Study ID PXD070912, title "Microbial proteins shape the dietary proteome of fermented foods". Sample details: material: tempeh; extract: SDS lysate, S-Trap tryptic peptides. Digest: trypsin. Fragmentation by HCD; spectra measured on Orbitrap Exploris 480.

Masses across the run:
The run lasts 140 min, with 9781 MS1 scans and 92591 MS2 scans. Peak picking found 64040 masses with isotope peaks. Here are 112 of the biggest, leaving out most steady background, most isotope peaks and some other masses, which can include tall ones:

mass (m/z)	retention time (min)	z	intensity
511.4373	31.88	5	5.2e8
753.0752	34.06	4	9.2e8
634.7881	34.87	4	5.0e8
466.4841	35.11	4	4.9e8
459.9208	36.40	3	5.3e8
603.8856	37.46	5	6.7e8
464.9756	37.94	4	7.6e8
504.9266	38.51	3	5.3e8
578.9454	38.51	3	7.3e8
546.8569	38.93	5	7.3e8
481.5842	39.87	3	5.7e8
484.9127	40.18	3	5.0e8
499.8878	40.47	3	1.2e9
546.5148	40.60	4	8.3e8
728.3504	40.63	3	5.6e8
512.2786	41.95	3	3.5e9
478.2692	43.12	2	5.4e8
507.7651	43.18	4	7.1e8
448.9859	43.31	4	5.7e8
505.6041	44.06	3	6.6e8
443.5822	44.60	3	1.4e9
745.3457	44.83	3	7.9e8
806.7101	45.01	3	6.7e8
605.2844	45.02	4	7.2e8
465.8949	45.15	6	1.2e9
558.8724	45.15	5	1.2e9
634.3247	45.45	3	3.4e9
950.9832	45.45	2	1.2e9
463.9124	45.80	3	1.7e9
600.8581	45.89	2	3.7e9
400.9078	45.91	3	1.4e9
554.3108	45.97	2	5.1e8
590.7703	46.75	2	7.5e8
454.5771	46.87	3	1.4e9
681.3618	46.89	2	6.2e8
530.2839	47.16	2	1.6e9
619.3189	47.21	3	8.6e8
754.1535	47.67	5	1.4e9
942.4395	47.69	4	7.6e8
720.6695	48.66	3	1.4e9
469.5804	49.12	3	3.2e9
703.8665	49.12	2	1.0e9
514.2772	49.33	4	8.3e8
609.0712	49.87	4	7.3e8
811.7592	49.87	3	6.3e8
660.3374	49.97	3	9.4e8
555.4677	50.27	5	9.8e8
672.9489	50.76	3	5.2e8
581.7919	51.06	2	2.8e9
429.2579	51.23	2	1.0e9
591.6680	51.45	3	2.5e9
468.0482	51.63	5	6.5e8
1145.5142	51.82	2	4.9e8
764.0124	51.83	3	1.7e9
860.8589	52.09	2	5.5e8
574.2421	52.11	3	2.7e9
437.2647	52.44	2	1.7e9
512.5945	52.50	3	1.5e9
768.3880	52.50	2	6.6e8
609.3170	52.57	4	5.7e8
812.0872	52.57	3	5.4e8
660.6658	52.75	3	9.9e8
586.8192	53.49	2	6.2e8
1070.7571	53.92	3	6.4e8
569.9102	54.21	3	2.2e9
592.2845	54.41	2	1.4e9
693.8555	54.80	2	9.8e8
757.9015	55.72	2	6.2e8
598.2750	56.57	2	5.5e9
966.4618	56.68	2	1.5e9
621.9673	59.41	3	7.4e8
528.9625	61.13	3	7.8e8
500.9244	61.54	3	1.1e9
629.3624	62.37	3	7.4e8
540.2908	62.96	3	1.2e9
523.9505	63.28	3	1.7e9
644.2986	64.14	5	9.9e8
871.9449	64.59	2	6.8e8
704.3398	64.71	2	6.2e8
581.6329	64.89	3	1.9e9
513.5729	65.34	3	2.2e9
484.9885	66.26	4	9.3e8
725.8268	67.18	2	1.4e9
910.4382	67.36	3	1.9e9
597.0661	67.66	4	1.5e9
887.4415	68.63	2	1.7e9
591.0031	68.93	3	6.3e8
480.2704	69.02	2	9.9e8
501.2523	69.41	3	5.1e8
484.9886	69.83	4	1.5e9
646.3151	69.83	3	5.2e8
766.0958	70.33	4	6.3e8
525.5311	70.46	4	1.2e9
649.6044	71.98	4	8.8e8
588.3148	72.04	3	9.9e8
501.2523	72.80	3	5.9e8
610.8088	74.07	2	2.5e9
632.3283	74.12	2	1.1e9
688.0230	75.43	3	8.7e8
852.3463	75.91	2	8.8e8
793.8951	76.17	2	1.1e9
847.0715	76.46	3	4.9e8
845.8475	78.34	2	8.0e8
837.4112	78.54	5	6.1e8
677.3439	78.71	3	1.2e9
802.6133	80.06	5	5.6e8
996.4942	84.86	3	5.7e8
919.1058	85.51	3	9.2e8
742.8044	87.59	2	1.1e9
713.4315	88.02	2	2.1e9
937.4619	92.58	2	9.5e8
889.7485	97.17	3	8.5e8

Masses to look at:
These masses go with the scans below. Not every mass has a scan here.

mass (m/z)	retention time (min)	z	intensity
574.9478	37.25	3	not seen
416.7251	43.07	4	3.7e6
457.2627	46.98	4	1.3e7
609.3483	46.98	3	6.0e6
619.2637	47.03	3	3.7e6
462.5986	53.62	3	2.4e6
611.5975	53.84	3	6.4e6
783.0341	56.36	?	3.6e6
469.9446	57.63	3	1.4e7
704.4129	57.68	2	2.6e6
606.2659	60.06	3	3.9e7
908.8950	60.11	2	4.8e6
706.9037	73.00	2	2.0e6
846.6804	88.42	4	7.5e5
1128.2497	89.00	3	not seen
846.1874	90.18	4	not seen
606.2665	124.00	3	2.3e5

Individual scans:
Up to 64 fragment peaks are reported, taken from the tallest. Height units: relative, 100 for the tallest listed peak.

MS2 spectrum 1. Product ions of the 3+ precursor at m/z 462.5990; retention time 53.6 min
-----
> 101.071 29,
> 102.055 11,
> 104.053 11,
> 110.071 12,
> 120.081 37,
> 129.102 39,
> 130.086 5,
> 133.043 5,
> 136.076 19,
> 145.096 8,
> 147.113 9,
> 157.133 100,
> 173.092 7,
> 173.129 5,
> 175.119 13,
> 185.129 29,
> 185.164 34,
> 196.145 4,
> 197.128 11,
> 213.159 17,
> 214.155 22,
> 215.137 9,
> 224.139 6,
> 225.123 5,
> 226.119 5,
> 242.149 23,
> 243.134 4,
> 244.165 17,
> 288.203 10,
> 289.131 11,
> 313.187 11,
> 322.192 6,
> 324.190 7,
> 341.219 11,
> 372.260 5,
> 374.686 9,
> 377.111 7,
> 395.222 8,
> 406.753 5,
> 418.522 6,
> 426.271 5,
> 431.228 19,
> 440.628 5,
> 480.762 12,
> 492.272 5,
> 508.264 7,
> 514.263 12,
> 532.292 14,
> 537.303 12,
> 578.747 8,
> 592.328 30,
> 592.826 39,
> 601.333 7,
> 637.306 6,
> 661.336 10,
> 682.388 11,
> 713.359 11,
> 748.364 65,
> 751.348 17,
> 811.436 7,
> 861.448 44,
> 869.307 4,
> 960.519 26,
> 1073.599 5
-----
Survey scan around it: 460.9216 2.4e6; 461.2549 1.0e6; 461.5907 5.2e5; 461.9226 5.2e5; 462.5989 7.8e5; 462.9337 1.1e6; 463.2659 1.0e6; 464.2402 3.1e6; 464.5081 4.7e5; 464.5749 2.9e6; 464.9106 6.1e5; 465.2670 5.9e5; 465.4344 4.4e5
Assignment: ALQLVISEC[+57.0215]KPK - 99%
Assigned peaks:
mz,ion
101.071,immonium Q
102.055,immonium E
129.102,y_1-H2O
130.086,y_1-NH3
133.043,immonium C(cam)
147.113,y_1
157.133,a_2
185.129,b_2
185.164,LV-CO internal
213.159,LV internal
214.155,LQ-CO internal
242.149,LQ internal
244.165,y_2
289.131,C[+57.0215]K internal
313.187,b_3
341.219,QLV internal
372.260,y_3
374.686,y_6 2+
377.111,SEC[+57.0215] internal
426.271,b_4
431.228,y_7 2+
480.762,y_8 2+
532.292,y_4
537.303,y_9 2+
592.328,y_10-H2O 2+
592.826,y_10-NH3 2+
601.333,y_10 2+
661.336,y_5
748.364,y_6
861.448,y_7
960.519,y_8
1073.599,y_9

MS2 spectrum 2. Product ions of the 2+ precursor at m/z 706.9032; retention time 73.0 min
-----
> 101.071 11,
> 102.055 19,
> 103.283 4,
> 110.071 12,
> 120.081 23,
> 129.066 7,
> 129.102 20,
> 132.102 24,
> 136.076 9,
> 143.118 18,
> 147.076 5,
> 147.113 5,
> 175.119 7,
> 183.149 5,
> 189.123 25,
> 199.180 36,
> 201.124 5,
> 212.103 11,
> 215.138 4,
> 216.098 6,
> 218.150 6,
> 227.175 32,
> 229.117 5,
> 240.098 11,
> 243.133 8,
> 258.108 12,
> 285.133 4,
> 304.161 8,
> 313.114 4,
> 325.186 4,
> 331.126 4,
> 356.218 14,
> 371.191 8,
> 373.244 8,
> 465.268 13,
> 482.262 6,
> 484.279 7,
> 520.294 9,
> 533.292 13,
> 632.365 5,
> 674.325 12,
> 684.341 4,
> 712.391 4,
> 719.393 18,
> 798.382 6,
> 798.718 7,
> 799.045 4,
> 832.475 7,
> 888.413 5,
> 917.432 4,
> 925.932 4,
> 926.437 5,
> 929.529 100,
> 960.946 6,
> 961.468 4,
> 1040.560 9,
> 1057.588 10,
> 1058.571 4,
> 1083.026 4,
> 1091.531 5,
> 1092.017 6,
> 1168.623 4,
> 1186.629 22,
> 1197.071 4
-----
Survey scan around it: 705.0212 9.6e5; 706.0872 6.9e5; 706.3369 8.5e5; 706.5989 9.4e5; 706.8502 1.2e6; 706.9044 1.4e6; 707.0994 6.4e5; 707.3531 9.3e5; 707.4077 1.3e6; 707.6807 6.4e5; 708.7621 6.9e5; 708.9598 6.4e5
Assignment: ILEQPISVSIDAK - 99%
Assigned peaks:
mz,ion
101.071,immonium Q
102.055,immonium E
129.102,y_1-H2O
147.113,y_1
199.180,a_2
201.124,y_2-NH3
215.138,LE-CO internal
218.150,y_2
227.175,b_2
229.117,ID internal
240.098,EQ-H2O internal
243.133,LE internal
258.108,EQ internal
356.218,b_3
371.191,LEQ internal
465.268,y_9 2+
484.279,b_4
520.294,y_10-H2O 2+
533.292,y_5
632.365,y_6
719.393,y_7
832.475,y_8
929.529,y_9
1040.560,y_10-NH3
1057.588,y_10
1168.623,y_11-H2O
1186.629,y_11

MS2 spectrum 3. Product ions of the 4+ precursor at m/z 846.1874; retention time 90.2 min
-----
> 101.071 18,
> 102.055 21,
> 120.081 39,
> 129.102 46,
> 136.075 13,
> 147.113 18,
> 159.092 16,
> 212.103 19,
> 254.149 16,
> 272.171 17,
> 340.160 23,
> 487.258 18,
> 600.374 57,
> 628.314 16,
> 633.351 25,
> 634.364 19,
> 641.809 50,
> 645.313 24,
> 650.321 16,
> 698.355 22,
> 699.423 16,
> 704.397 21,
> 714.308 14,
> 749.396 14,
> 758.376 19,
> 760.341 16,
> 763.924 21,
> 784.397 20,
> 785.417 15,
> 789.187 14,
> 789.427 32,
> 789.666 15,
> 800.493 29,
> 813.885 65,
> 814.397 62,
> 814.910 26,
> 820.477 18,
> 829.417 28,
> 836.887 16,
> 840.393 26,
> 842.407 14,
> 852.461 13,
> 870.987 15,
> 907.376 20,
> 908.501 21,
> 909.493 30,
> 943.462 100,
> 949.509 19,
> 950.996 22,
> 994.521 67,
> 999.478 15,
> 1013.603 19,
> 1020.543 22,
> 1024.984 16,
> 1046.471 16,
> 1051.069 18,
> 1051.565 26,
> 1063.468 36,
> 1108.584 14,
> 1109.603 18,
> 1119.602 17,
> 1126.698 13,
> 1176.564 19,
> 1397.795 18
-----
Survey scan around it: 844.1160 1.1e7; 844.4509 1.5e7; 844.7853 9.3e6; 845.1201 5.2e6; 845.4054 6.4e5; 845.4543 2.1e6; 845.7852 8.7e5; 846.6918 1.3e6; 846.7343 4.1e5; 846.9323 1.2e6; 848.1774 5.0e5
Assignment: FRLPEDANPNQISC[+57.0215]TLENGVLNVTVPKVEK - 90%
Assigned peaks:
mz,ion
101.071,immonium Q
102.055,immonium E
120.081,immonium F
129.102,y_1-H2O
147.113,y_1
340.160,PNQ internal
600.374,y_5
641.809,b_11 2+
698.355,b_12 2+
758.376,b_6
800.493,y_7
829.417,b_7
943.462,b_8
1013.603,y_9
1126.698,y_10
1176.564,b_21-NH3 2+

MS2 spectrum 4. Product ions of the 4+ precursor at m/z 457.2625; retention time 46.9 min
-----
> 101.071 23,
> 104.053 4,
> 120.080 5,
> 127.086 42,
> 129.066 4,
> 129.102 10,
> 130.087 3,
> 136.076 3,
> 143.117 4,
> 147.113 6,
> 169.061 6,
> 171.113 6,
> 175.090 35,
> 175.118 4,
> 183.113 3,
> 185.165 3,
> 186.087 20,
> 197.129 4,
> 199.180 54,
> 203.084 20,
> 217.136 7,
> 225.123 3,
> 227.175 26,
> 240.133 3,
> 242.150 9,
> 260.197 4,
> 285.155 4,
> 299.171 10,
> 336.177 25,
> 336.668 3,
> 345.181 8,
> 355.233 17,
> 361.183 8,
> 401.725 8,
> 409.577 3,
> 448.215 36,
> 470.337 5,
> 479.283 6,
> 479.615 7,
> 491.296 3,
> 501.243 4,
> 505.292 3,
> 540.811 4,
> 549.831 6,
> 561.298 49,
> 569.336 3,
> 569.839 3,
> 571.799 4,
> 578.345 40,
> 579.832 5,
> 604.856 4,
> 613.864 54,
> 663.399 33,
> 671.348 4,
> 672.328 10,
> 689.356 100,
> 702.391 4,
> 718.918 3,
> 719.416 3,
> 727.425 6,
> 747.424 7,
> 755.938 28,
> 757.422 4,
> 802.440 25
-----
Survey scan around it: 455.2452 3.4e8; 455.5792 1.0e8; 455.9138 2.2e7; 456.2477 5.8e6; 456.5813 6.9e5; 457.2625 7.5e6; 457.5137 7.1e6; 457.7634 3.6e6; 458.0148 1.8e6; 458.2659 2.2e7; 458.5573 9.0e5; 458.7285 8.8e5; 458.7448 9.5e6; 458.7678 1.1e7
Assignment: AMIGQVAGGGRTEKPLLK - 99%
Assigned peaks:
mz,ion
101.071,immonium Q
104.053,immonium M
129.102,y_1-H2O
130.087,y_1-NH3
147.113,y_1
175.090,a_2
186.087,AGG internal
203.084,b_2
260.197,y_2
285.155,GQV internal
299.171,IGQ internal
355.233,y_6-H2O 2+
409.577,y_12 3+
470.337,y_4
501.243,b_5
549.831,y_10 2+
569.336,y_11-H2O 2+
569.839,y_11-NH3 2+
578.345,y_11 2+
604.856,y_12-H2O 2+
613.864,y_12 2+
663.399,y_13 2+
671.348,b_7
718.918,y_14-NH3 2+
719.416,y_14-NH3 2+ iso1
727.425,y_14 2+
747.424,y_15-NH3 2+
755.938,y_15 2+

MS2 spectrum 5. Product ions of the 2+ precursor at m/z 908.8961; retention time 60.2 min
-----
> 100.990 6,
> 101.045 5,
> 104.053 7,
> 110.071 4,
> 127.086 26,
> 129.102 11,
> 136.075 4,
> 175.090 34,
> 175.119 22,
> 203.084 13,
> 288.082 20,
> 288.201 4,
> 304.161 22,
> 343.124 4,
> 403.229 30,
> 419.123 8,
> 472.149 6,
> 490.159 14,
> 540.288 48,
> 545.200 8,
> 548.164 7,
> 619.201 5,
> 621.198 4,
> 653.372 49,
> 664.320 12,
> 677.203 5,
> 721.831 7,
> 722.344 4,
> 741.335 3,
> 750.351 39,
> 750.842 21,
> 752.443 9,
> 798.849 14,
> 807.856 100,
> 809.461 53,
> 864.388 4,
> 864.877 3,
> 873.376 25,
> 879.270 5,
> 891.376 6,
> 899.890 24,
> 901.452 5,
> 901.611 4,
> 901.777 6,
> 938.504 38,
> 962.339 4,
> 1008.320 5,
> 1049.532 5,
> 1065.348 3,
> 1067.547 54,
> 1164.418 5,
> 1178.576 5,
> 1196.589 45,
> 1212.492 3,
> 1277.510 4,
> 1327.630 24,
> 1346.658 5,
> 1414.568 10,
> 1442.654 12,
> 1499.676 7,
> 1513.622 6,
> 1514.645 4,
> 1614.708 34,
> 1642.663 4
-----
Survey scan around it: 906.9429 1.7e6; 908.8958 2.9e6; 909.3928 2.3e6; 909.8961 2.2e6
Assignment: AMDGDMEEEGVLHVER - 99%
Assigned peaks:
mz,ion
104.053,immonium M
110.071,immonium H
175.090,a_2
175.119,y_1
203.084,b_2
288.082,DGD internal
304.161,y_2
403.229,y_3
419.123,MDGD internal
472.149,b_5-H2O
490.159,b_5
540.288,y_4
621.198,b_6
653.372,y_5
664.320,y_11 2+
721.831,y_12 2+
741.335,y_13-H2O 2+
752.443,y_6
798.849,y_14-H2O 2+
807.856,y_14 2+
809.461,y_7
873.376,y_15 2+
899.890,p-H2O 2+
938.504,y_8
1008.320,b_9
1049.532,y_9-H2O
1065.348,b_10
1067.547,y_9
1164.418,b_11
1178.576,y_10-H2O
1196.589,y_10
1277.510,b_12
1327.630,y_11
1414.568,b_13
1442.654,y_12
1499.676,y_13
1513.622,b_14
1614.708,y_14
1642.663,b_15

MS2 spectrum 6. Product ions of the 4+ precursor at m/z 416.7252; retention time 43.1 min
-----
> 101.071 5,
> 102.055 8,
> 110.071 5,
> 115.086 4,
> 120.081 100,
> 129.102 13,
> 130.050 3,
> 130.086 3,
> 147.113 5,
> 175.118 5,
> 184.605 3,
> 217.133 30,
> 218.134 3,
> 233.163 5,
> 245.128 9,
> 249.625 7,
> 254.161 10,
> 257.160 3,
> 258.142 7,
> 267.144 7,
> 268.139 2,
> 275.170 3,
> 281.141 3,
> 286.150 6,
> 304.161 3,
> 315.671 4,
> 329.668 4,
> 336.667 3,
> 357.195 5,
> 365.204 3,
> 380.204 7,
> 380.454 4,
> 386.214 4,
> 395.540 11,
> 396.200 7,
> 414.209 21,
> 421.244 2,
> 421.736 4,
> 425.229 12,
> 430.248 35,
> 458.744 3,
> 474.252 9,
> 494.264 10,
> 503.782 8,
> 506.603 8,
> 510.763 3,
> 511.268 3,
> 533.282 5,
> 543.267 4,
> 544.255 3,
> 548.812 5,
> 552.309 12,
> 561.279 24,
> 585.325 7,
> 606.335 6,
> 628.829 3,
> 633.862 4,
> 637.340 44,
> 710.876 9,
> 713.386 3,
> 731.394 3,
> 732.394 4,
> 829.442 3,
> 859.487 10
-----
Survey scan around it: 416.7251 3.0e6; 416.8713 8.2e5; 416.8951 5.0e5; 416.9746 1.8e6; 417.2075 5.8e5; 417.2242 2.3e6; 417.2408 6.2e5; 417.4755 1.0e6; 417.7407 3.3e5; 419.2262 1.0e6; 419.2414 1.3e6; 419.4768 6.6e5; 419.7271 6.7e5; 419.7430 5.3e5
Assignment: ERQFPFPRPPHQK - 99%
Assigned peaks:
mz,ion
101.071,immonium Q
102.055,a_1
110.071,immonium H
120.081,immonium F
129.102,y_1-H2O
130.086,y_1-NH3
147.113,y_1
217.133,FP-CO internal
245.128,FP internal
254.161,PR internal
257.160,y_2-H2O
258.142,y_2-NH3
268.139,b_2-H2O
275.170,y_2
281.141,b_4 2+
286.150,b_2
329.668,b_5 2+
386.214,a_3
396.200,b_3-H2O
414.209,b_3
421.736,y_7-NH3 2+
430.248,y_7 2+
503.782,y_8 2+
533.282,a_4
543.267,b_4-H2O
544.255,b_4-NH3
552.309,y_9 2+
561.279,b_4
585.325,PRPPH internal
606.335,y_5
713.386,PRPPHQ internal
859.487,y_7

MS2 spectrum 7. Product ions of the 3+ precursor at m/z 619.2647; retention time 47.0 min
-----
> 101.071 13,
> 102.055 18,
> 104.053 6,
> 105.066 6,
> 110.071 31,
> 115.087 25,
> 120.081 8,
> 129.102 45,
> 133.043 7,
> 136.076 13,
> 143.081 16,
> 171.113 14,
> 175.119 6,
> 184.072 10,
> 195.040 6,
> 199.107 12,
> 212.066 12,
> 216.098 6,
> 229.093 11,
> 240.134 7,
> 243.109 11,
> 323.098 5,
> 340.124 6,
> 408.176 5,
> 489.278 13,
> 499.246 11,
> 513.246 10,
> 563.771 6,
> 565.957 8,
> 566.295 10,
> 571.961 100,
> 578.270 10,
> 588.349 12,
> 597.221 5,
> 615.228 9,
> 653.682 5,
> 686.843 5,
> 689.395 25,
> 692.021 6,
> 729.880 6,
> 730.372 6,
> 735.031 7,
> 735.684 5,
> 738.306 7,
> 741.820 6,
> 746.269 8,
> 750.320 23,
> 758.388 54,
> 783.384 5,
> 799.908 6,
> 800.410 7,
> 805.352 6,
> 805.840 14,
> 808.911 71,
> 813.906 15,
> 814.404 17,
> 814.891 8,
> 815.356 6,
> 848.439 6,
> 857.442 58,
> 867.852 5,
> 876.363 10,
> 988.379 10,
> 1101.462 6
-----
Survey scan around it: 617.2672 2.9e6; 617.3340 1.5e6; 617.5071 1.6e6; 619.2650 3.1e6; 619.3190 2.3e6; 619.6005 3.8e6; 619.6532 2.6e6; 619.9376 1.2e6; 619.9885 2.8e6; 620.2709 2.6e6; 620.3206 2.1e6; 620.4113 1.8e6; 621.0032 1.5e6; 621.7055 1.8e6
Assignment: NNQGGFHLNQMEQDHS - 90%
Assigned peaks:
mz,ion
101.071,immonium Q
102.055,immonium E
104.053,immonium M
110.071,immonium H
120.081,immonium F
212.066,b_2-NH3
229.093,b_2
243.109,y_2
340.124,b_3-NH3
597.221,y_5-H2O
750.320,y_13 2+
805.840,y_14-NH3 2+
988.379,y_8
1101.462,y_9
Likely also present: AAPTGNERC[+57.0215]PLTVVQSR, 3+, precursor 619.32. Ions: b_2 143.081, y_1 175.119, b_3 240.134, y_4 489.278, y_5 588.349, y_6 689.395

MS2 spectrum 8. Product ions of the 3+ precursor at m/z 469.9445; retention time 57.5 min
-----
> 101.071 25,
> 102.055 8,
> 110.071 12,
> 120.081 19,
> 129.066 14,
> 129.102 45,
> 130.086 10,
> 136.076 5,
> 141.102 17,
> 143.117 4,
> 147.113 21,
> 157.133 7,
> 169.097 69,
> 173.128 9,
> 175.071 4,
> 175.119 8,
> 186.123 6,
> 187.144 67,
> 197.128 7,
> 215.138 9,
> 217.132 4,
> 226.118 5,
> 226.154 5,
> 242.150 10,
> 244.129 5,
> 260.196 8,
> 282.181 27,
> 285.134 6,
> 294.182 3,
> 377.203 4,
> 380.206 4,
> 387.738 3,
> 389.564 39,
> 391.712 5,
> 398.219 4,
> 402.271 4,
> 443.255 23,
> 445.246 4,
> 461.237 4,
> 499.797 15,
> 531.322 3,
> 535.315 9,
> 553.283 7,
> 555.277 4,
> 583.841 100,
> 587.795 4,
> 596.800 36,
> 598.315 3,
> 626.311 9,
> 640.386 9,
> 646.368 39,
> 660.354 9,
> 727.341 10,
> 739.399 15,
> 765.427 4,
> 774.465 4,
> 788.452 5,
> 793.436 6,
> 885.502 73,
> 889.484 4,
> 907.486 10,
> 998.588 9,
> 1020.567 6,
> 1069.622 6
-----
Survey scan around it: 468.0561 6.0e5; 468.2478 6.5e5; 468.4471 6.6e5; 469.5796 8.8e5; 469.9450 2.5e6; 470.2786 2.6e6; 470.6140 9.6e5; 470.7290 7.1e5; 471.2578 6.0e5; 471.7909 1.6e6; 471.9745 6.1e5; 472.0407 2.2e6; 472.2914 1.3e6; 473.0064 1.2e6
Assignment: GAIPALPKEEAALK - 99%
Assigned peaks:
mz,ion
101.071,a_2
102.055,immonium E
129.066,b_2
129.102,y_1-H2O
130.086,y_1-NH3
147.113,y_1
242.150,b_3
260.196,y_2
282.181,AIP internal
389.564,y_11 3+
402.271,y_4
443.255,y_8 2+
499.797,y_9 2+
535.315,y_10 2+
555.277,PKEEA internal
583.841,y_11 2+
626.311,PKEEAA internal
640.386,y_12 2+
660.354,y_6
788.452,y_7
885.502,y_8
998.588,y_9
1069.622,y_10

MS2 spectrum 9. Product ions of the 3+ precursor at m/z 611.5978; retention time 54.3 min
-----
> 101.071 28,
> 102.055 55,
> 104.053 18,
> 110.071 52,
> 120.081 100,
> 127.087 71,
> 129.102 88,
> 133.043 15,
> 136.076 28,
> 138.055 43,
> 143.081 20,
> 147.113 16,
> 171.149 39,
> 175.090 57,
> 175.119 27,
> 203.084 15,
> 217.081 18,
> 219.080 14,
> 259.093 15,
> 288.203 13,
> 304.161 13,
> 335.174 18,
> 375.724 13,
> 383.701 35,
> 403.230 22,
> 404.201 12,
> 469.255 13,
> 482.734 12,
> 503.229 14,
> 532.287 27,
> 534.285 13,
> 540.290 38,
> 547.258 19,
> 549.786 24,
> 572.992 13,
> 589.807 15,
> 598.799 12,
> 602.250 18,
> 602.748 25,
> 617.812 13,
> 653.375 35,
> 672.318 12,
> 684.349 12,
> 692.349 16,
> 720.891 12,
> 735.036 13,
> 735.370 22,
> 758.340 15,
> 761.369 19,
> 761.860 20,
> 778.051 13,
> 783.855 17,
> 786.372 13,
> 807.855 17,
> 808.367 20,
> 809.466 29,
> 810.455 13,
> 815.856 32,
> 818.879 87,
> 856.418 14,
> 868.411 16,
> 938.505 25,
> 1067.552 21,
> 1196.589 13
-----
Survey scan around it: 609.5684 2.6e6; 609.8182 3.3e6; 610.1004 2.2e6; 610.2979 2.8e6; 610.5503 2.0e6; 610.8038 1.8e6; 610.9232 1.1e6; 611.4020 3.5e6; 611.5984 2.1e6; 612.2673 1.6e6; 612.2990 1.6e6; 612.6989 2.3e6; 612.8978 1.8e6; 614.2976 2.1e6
Against scan 5, this peptide measures about 15.99 Da heavier. Shared peaks include that scan's y_2, y_3, y_4, y_5, y_7, y_8, y_9 and y_10. Moved by the same mass, divided by the ion's charge: scan 5's y_11 2+ to 672.318, y_14 2+ to 815.856.
Assignment: AMDGDM[+15.9949]EEEGVLHVER - 99%
Assigned peaks:
mz,ion
102.055,immonium E
104.053,immonium M
110.071,immonium H
175.090,a_2
175.119,y_1
203.084,b_2
304.161,y_2
403.230,y_3
534.285,y_9 2+
540.290,y_4
598.799,y_10 2+
653.375,y_5
672.318,y_11 2+
758.340,y_13 2+
783.855,y_14-CH4SO 2+
809.466,y_7
815.856,y_14 2+
938.505,y_8
1067.552,y_9
1196.589,y_10

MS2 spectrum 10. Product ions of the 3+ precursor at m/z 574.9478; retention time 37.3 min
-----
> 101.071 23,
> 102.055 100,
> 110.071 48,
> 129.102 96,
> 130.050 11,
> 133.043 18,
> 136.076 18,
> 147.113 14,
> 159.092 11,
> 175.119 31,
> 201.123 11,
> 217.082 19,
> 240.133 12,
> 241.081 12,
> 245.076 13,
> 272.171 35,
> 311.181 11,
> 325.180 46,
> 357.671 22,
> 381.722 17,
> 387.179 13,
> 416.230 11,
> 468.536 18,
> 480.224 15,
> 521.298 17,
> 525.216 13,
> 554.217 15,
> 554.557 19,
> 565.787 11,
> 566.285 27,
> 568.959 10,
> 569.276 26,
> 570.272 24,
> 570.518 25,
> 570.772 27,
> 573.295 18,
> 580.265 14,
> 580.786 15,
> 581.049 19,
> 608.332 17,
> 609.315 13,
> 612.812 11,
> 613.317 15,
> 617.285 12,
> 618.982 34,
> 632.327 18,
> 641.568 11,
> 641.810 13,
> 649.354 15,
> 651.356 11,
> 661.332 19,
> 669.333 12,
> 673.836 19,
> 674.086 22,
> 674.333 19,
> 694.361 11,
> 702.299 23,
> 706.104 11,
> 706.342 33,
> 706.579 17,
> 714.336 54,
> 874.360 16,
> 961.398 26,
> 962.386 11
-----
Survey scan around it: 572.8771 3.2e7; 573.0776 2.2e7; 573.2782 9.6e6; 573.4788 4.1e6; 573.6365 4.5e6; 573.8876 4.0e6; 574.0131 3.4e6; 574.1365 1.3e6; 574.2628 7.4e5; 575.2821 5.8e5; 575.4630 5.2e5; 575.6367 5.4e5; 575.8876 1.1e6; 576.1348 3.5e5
Assignment: GRGHLQISC[+57.0215]PHMSSR - 99%
Assigned peaks:
mz,ion
101.071,immonium Q
110.071,immonium H
133.043,immonium C(cam)
175.119,y_1
325.180,b_6 2+
357.671,y_6 2+
381.722,b_7 2+
416.230,b_8-H2O 2+
480.224,y_4
521.298,b_5
569.276,p-NH3 3+
617.285,y_5
632.327,b_6-NH3
649.354,b_6
714.336,y_6
874.360,y_7
961.398,y_8

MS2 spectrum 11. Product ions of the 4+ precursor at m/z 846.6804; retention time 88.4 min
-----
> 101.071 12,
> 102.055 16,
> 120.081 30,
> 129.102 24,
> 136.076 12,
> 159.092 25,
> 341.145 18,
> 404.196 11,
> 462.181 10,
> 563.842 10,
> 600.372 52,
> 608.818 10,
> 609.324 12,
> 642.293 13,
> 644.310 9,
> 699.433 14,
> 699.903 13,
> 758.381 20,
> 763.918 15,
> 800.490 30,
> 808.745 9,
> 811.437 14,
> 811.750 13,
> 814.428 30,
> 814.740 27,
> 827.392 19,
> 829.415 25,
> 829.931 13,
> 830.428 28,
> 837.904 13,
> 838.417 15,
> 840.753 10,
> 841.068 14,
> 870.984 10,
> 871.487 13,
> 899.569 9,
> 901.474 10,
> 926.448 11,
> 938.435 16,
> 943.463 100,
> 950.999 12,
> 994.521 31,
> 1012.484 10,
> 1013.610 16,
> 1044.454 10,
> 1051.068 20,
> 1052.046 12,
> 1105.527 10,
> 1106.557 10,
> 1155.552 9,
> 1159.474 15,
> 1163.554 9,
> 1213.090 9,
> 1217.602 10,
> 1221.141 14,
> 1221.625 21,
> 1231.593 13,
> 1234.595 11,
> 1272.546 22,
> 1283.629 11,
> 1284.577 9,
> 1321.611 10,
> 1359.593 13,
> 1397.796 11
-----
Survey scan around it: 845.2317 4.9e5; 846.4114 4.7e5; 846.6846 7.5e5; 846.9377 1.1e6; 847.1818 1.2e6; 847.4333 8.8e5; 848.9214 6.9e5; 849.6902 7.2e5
Against scan 3, the neutral mass is about 1.97 Da heavier. Recurring here: that scan's b_6, b_7, b_8, y_5, y_7 and y_9.
Assignment: FRLPEDANPN[+0.9840]QISC[+57.0215]TLEN[+0.9840]GVLNVTVPKVEK - 90%; FRLPEDANPNQ[+0.9840]ISC[+57.0215]TLEN[+0.9840]GVLNVTVPKVEK - 5%
The peaks do not settle the modification site.
Assigned peaks for the leading candidate:
mz,ion
101.071,immonium Q
102.055,immonium E
120.081,immonium F
129.102,y_1-H2O
341.145,PN[+0.9840]Q internal
563.842,y_10 2+
600.372,y_5
642.293,b_11 2+
699.433,y_6
758.381,b_6
763.918,y_14 2+
800.490,y_7
814.428,y_22 3+
829.415,b_7
870.984,y_16 2+
871.487,y_16 2+ iso1
899.569,y_8
926.448,b_8-NH3
943.463,b_8
950.999,y_17 2+
994.521,y_18 2+
1013.610,y_9
1051.068,y_19 2+
1155.552,b_10
1221.141,y_22 2+
1234.595,b_22-NH3 2+
1283.629,b_23-H2O 2+
1397.796,y_13

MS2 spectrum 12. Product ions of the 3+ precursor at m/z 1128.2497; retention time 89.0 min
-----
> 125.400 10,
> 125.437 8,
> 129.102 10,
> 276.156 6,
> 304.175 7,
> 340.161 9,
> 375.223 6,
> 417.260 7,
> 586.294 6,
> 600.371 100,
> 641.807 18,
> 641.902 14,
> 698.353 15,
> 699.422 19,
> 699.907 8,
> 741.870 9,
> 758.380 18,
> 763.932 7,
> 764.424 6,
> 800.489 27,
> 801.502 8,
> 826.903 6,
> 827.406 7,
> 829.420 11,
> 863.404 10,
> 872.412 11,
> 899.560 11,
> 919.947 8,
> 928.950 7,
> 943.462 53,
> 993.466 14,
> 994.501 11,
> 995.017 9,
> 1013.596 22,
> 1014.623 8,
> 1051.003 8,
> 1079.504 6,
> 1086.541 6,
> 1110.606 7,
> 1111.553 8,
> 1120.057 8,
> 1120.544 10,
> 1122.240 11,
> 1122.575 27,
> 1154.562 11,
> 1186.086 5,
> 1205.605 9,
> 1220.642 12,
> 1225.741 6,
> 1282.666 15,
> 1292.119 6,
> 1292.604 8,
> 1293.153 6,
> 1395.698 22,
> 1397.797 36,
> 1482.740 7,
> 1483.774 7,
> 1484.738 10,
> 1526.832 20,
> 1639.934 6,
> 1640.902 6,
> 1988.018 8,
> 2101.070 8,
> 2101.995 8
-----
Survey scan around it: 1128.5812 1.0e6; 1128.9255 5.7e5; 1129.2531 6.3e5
Compared with scan 11, this peptide measures about 0.97 Da lighter. Recurring here: scan 11's b_7, b_8, y_5, y_7, y_8, y_9, y_13 and y_14 2+. Shifted by that mass, divided by the ion's charge: that scan's b_10 to 1154.562, b_11 2+ to 641.807, y_22 2+ to 1220.642.
Assignment: FRLPEDANPNQISC[+57.0215]TLEN[+0.9840]GVLNVTVPKVEK - 95%
Assigned peaks:
mz,ion
129.102,y_1-H2O
276.156,y_2
304.175,b_2
340.161,PNQ internal
375.223,y_3
417.260,b_3
600.371,y_5
641.807,b_11 2+
641.902,y_12 2+
698.353,b_12 2+
741.870,b_13 2+
758.380,b_6
763.932,y_14 2+
800.489,y_7
829.420,b_7
863.404,b_15-H2O 2+
872.412,b_15 2+
899.560,y_8
919.947,b_16-H2O 2+
928.950,b_16 2+
943.462,b_8
993.466,b_17 2+
1013.596,y_9
1051.003,b_18 2+
1079.504,b_19 2+
1122.240,p-H2O 3+
1122.575,p-NH3 3+
1154.562,b_10
1220.642,y_22 2+
1225.741,y_11
1292.119,b_23 2+
1395.698,b_12
1397.797,y_13
1482.740,b_13
1526.832,y_14
1639.934,y_15
1988.018,y_18

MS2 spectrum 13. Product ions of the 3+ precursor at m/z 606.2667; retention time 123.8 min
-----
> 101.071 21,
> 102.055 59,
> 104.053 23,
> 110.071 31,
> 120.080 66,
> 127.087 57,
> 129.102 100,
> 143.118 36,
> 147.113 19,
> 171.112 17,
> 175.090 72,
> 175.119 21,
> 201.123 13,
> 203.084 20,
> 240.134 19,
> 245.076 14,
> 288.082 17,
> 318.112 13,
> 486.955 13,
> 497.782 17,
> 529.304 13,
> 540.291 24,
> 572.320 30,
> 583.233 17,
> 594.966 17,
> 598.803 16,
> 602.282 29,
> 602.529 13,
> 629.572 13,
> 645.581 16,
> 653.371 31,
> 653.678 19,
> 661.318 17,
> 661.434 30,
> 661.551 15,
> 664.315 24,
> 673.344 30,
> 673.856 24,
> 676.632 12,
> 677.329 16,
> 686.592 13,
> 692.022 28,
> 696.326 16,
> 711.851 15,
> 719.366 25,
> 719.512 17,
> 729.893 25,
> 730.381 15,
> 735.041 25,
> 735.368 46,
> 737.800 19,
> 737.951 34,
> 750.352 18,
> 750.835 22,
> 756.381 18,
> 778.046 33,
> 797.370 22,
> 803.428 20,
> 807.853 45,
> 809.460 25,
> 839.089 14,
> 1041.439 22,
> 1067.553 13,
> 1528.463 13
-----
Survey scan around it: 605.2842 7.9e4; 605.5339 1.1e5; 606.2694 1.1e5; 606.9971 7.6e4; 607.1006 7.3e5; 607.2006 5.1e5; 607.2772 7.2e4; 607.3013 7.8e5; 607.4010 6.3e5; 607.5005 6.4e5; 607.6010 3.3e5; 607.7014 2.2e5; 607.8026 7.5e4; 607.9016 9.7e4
Same neutral mass as scan 5, at another charge, but 64 min later. Recurring here: scan 5's b_2, y_1, y_4, y_5, y_7, y_9, y_11 2+ and y_14 2+.
Assignment: AMDGDMEEEGVLHVER - 99%
Assigned peaks:
mz,ion
102.055,immonium E
104.053,immonium M
110.071,immonium H
175.090,a_2
175.119,y_1
203.084,b_2
288.082,DGD internal
318.112,b_3
540.291,y_4
598.803,y_10 2+
653.371,y_5
664.315,y_11 2+
750.352,y_13 2+
807.853,y_14 2+
809.460,y_7
1067.553,y_9

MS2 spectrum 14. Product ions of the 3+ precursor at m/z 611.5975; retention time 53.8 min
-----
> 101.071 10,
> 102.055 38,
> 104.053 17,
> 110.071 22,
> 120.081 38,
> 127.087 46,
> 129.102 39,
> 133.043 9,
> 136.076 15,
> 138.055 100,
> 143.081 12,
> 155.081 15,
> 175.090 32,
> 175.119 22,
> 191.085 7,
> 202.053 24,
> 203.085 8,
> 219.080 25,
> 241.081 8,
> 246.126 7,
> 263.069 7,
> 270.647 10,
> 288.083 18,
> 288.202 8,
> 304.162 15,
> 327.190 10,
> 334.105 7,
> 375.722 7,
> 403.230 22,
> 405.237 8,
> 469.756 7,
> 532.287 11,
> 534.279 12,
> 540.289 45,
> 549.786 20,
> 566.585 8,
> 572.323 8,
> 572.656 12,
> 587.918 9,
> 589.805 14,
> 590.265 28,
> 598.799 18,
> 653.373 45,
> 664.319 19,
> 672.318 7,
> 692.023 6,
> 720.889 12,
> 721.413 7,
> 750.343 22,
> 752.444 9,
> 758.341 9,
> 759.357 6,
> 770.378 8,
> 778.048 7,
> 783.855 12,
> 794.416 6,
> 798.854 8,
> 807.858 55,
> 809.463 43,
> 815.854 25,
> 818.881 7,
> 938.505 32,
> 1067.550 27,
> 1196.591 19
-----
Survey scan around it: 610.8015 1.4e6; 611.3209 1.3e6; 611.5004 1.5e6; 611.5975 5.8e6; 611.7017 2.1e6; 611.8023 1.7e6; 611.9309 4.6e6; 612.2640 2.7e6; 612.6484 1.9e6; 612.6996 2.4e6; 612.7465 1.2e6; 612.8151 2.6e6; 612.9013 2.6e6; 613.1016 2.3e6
The same precursor as scan 9 and at about the same time. A modification may sit on another residue here, which would move the fragments between the two sites. Recurring here: that scan's y_4, y_5, y_7, y_8, y_9, y_9 2+, y_10 and y_10 2+.
Assignment: AM[+15.9949]DGDMEEEGVLHVER - 99%
Assigned peaks:
mz,ion
102.055,immonium E
104.053,immonium M
110.071,immonium H
155.081,b_2-CH4SO
175.119,y_1
191.085,a_2
219.080,b_2
263.069,M[+15.9949]D internal
270.647,y_4 2+
288.083,DGD internal
304.162,y_2
327.190,y_5 2+
334.105,b_3
403.230,y_3
405.237,y_7 2+
469.756,y_8 2+
534.279,y_9 2+
540.289,y_4
587.918,y_15 3+
590.265,p-CH4SO 3+
598.799,y_10 2+
653.373,y_5
664.319,y_11 2+
750.343,y_13 2+
752.444,y_6
798.854,y_14-H2O 2+
807.858,y_14 2+
809.463,y_7
938.505,y_8
1067.550,y_9
1196.591,y_10

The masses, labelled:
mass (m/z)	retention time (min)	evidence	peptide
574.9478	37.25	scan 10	GRGHLQISC[+57.0215]PHMSSR
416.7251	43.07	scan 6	ERQFPFPRPPHQK
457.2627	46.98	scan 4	AMIGQVAGGGRTEKPLLK
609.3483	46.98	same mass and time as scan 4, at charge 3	AMIGQVAGGGRTEKPLLK
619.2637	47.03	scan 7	NNQGGFHLNQMEQDHS
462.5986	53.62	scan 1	ALQLVISEC[+57.0215]KPK
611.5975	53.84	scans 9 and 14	AM[+15.9949]DGDMEEEGVLHVER
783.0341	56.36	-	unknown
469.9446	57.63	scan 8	GAIPALPKEEAALK
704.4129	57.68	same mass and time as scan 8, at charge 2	GAIPALPKEEAALK
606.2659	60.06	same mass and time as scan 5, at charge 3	AMDGDMEEEGVLHVER
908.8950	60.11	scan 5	AMDGDMEEEGVLHVER
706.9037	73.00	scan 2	ILEQPISVSIDAK
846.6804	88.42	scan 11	FRLPEDANPN[+0.9840]QISC[+57.0215]TLEN[+0.9840]GVLNVTVPKVEK (site uncertain)
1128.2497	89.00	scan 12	FRLPEDANPNQISC[+57.0215]TLEN[+0.9840]GVLNVTVPKVEK
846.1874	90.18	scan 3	FRLPEDANPNQISC[+57.0215]TLENGVLNVTVPKVEK
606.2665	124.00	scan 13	AMDGDMEEEGVLHVER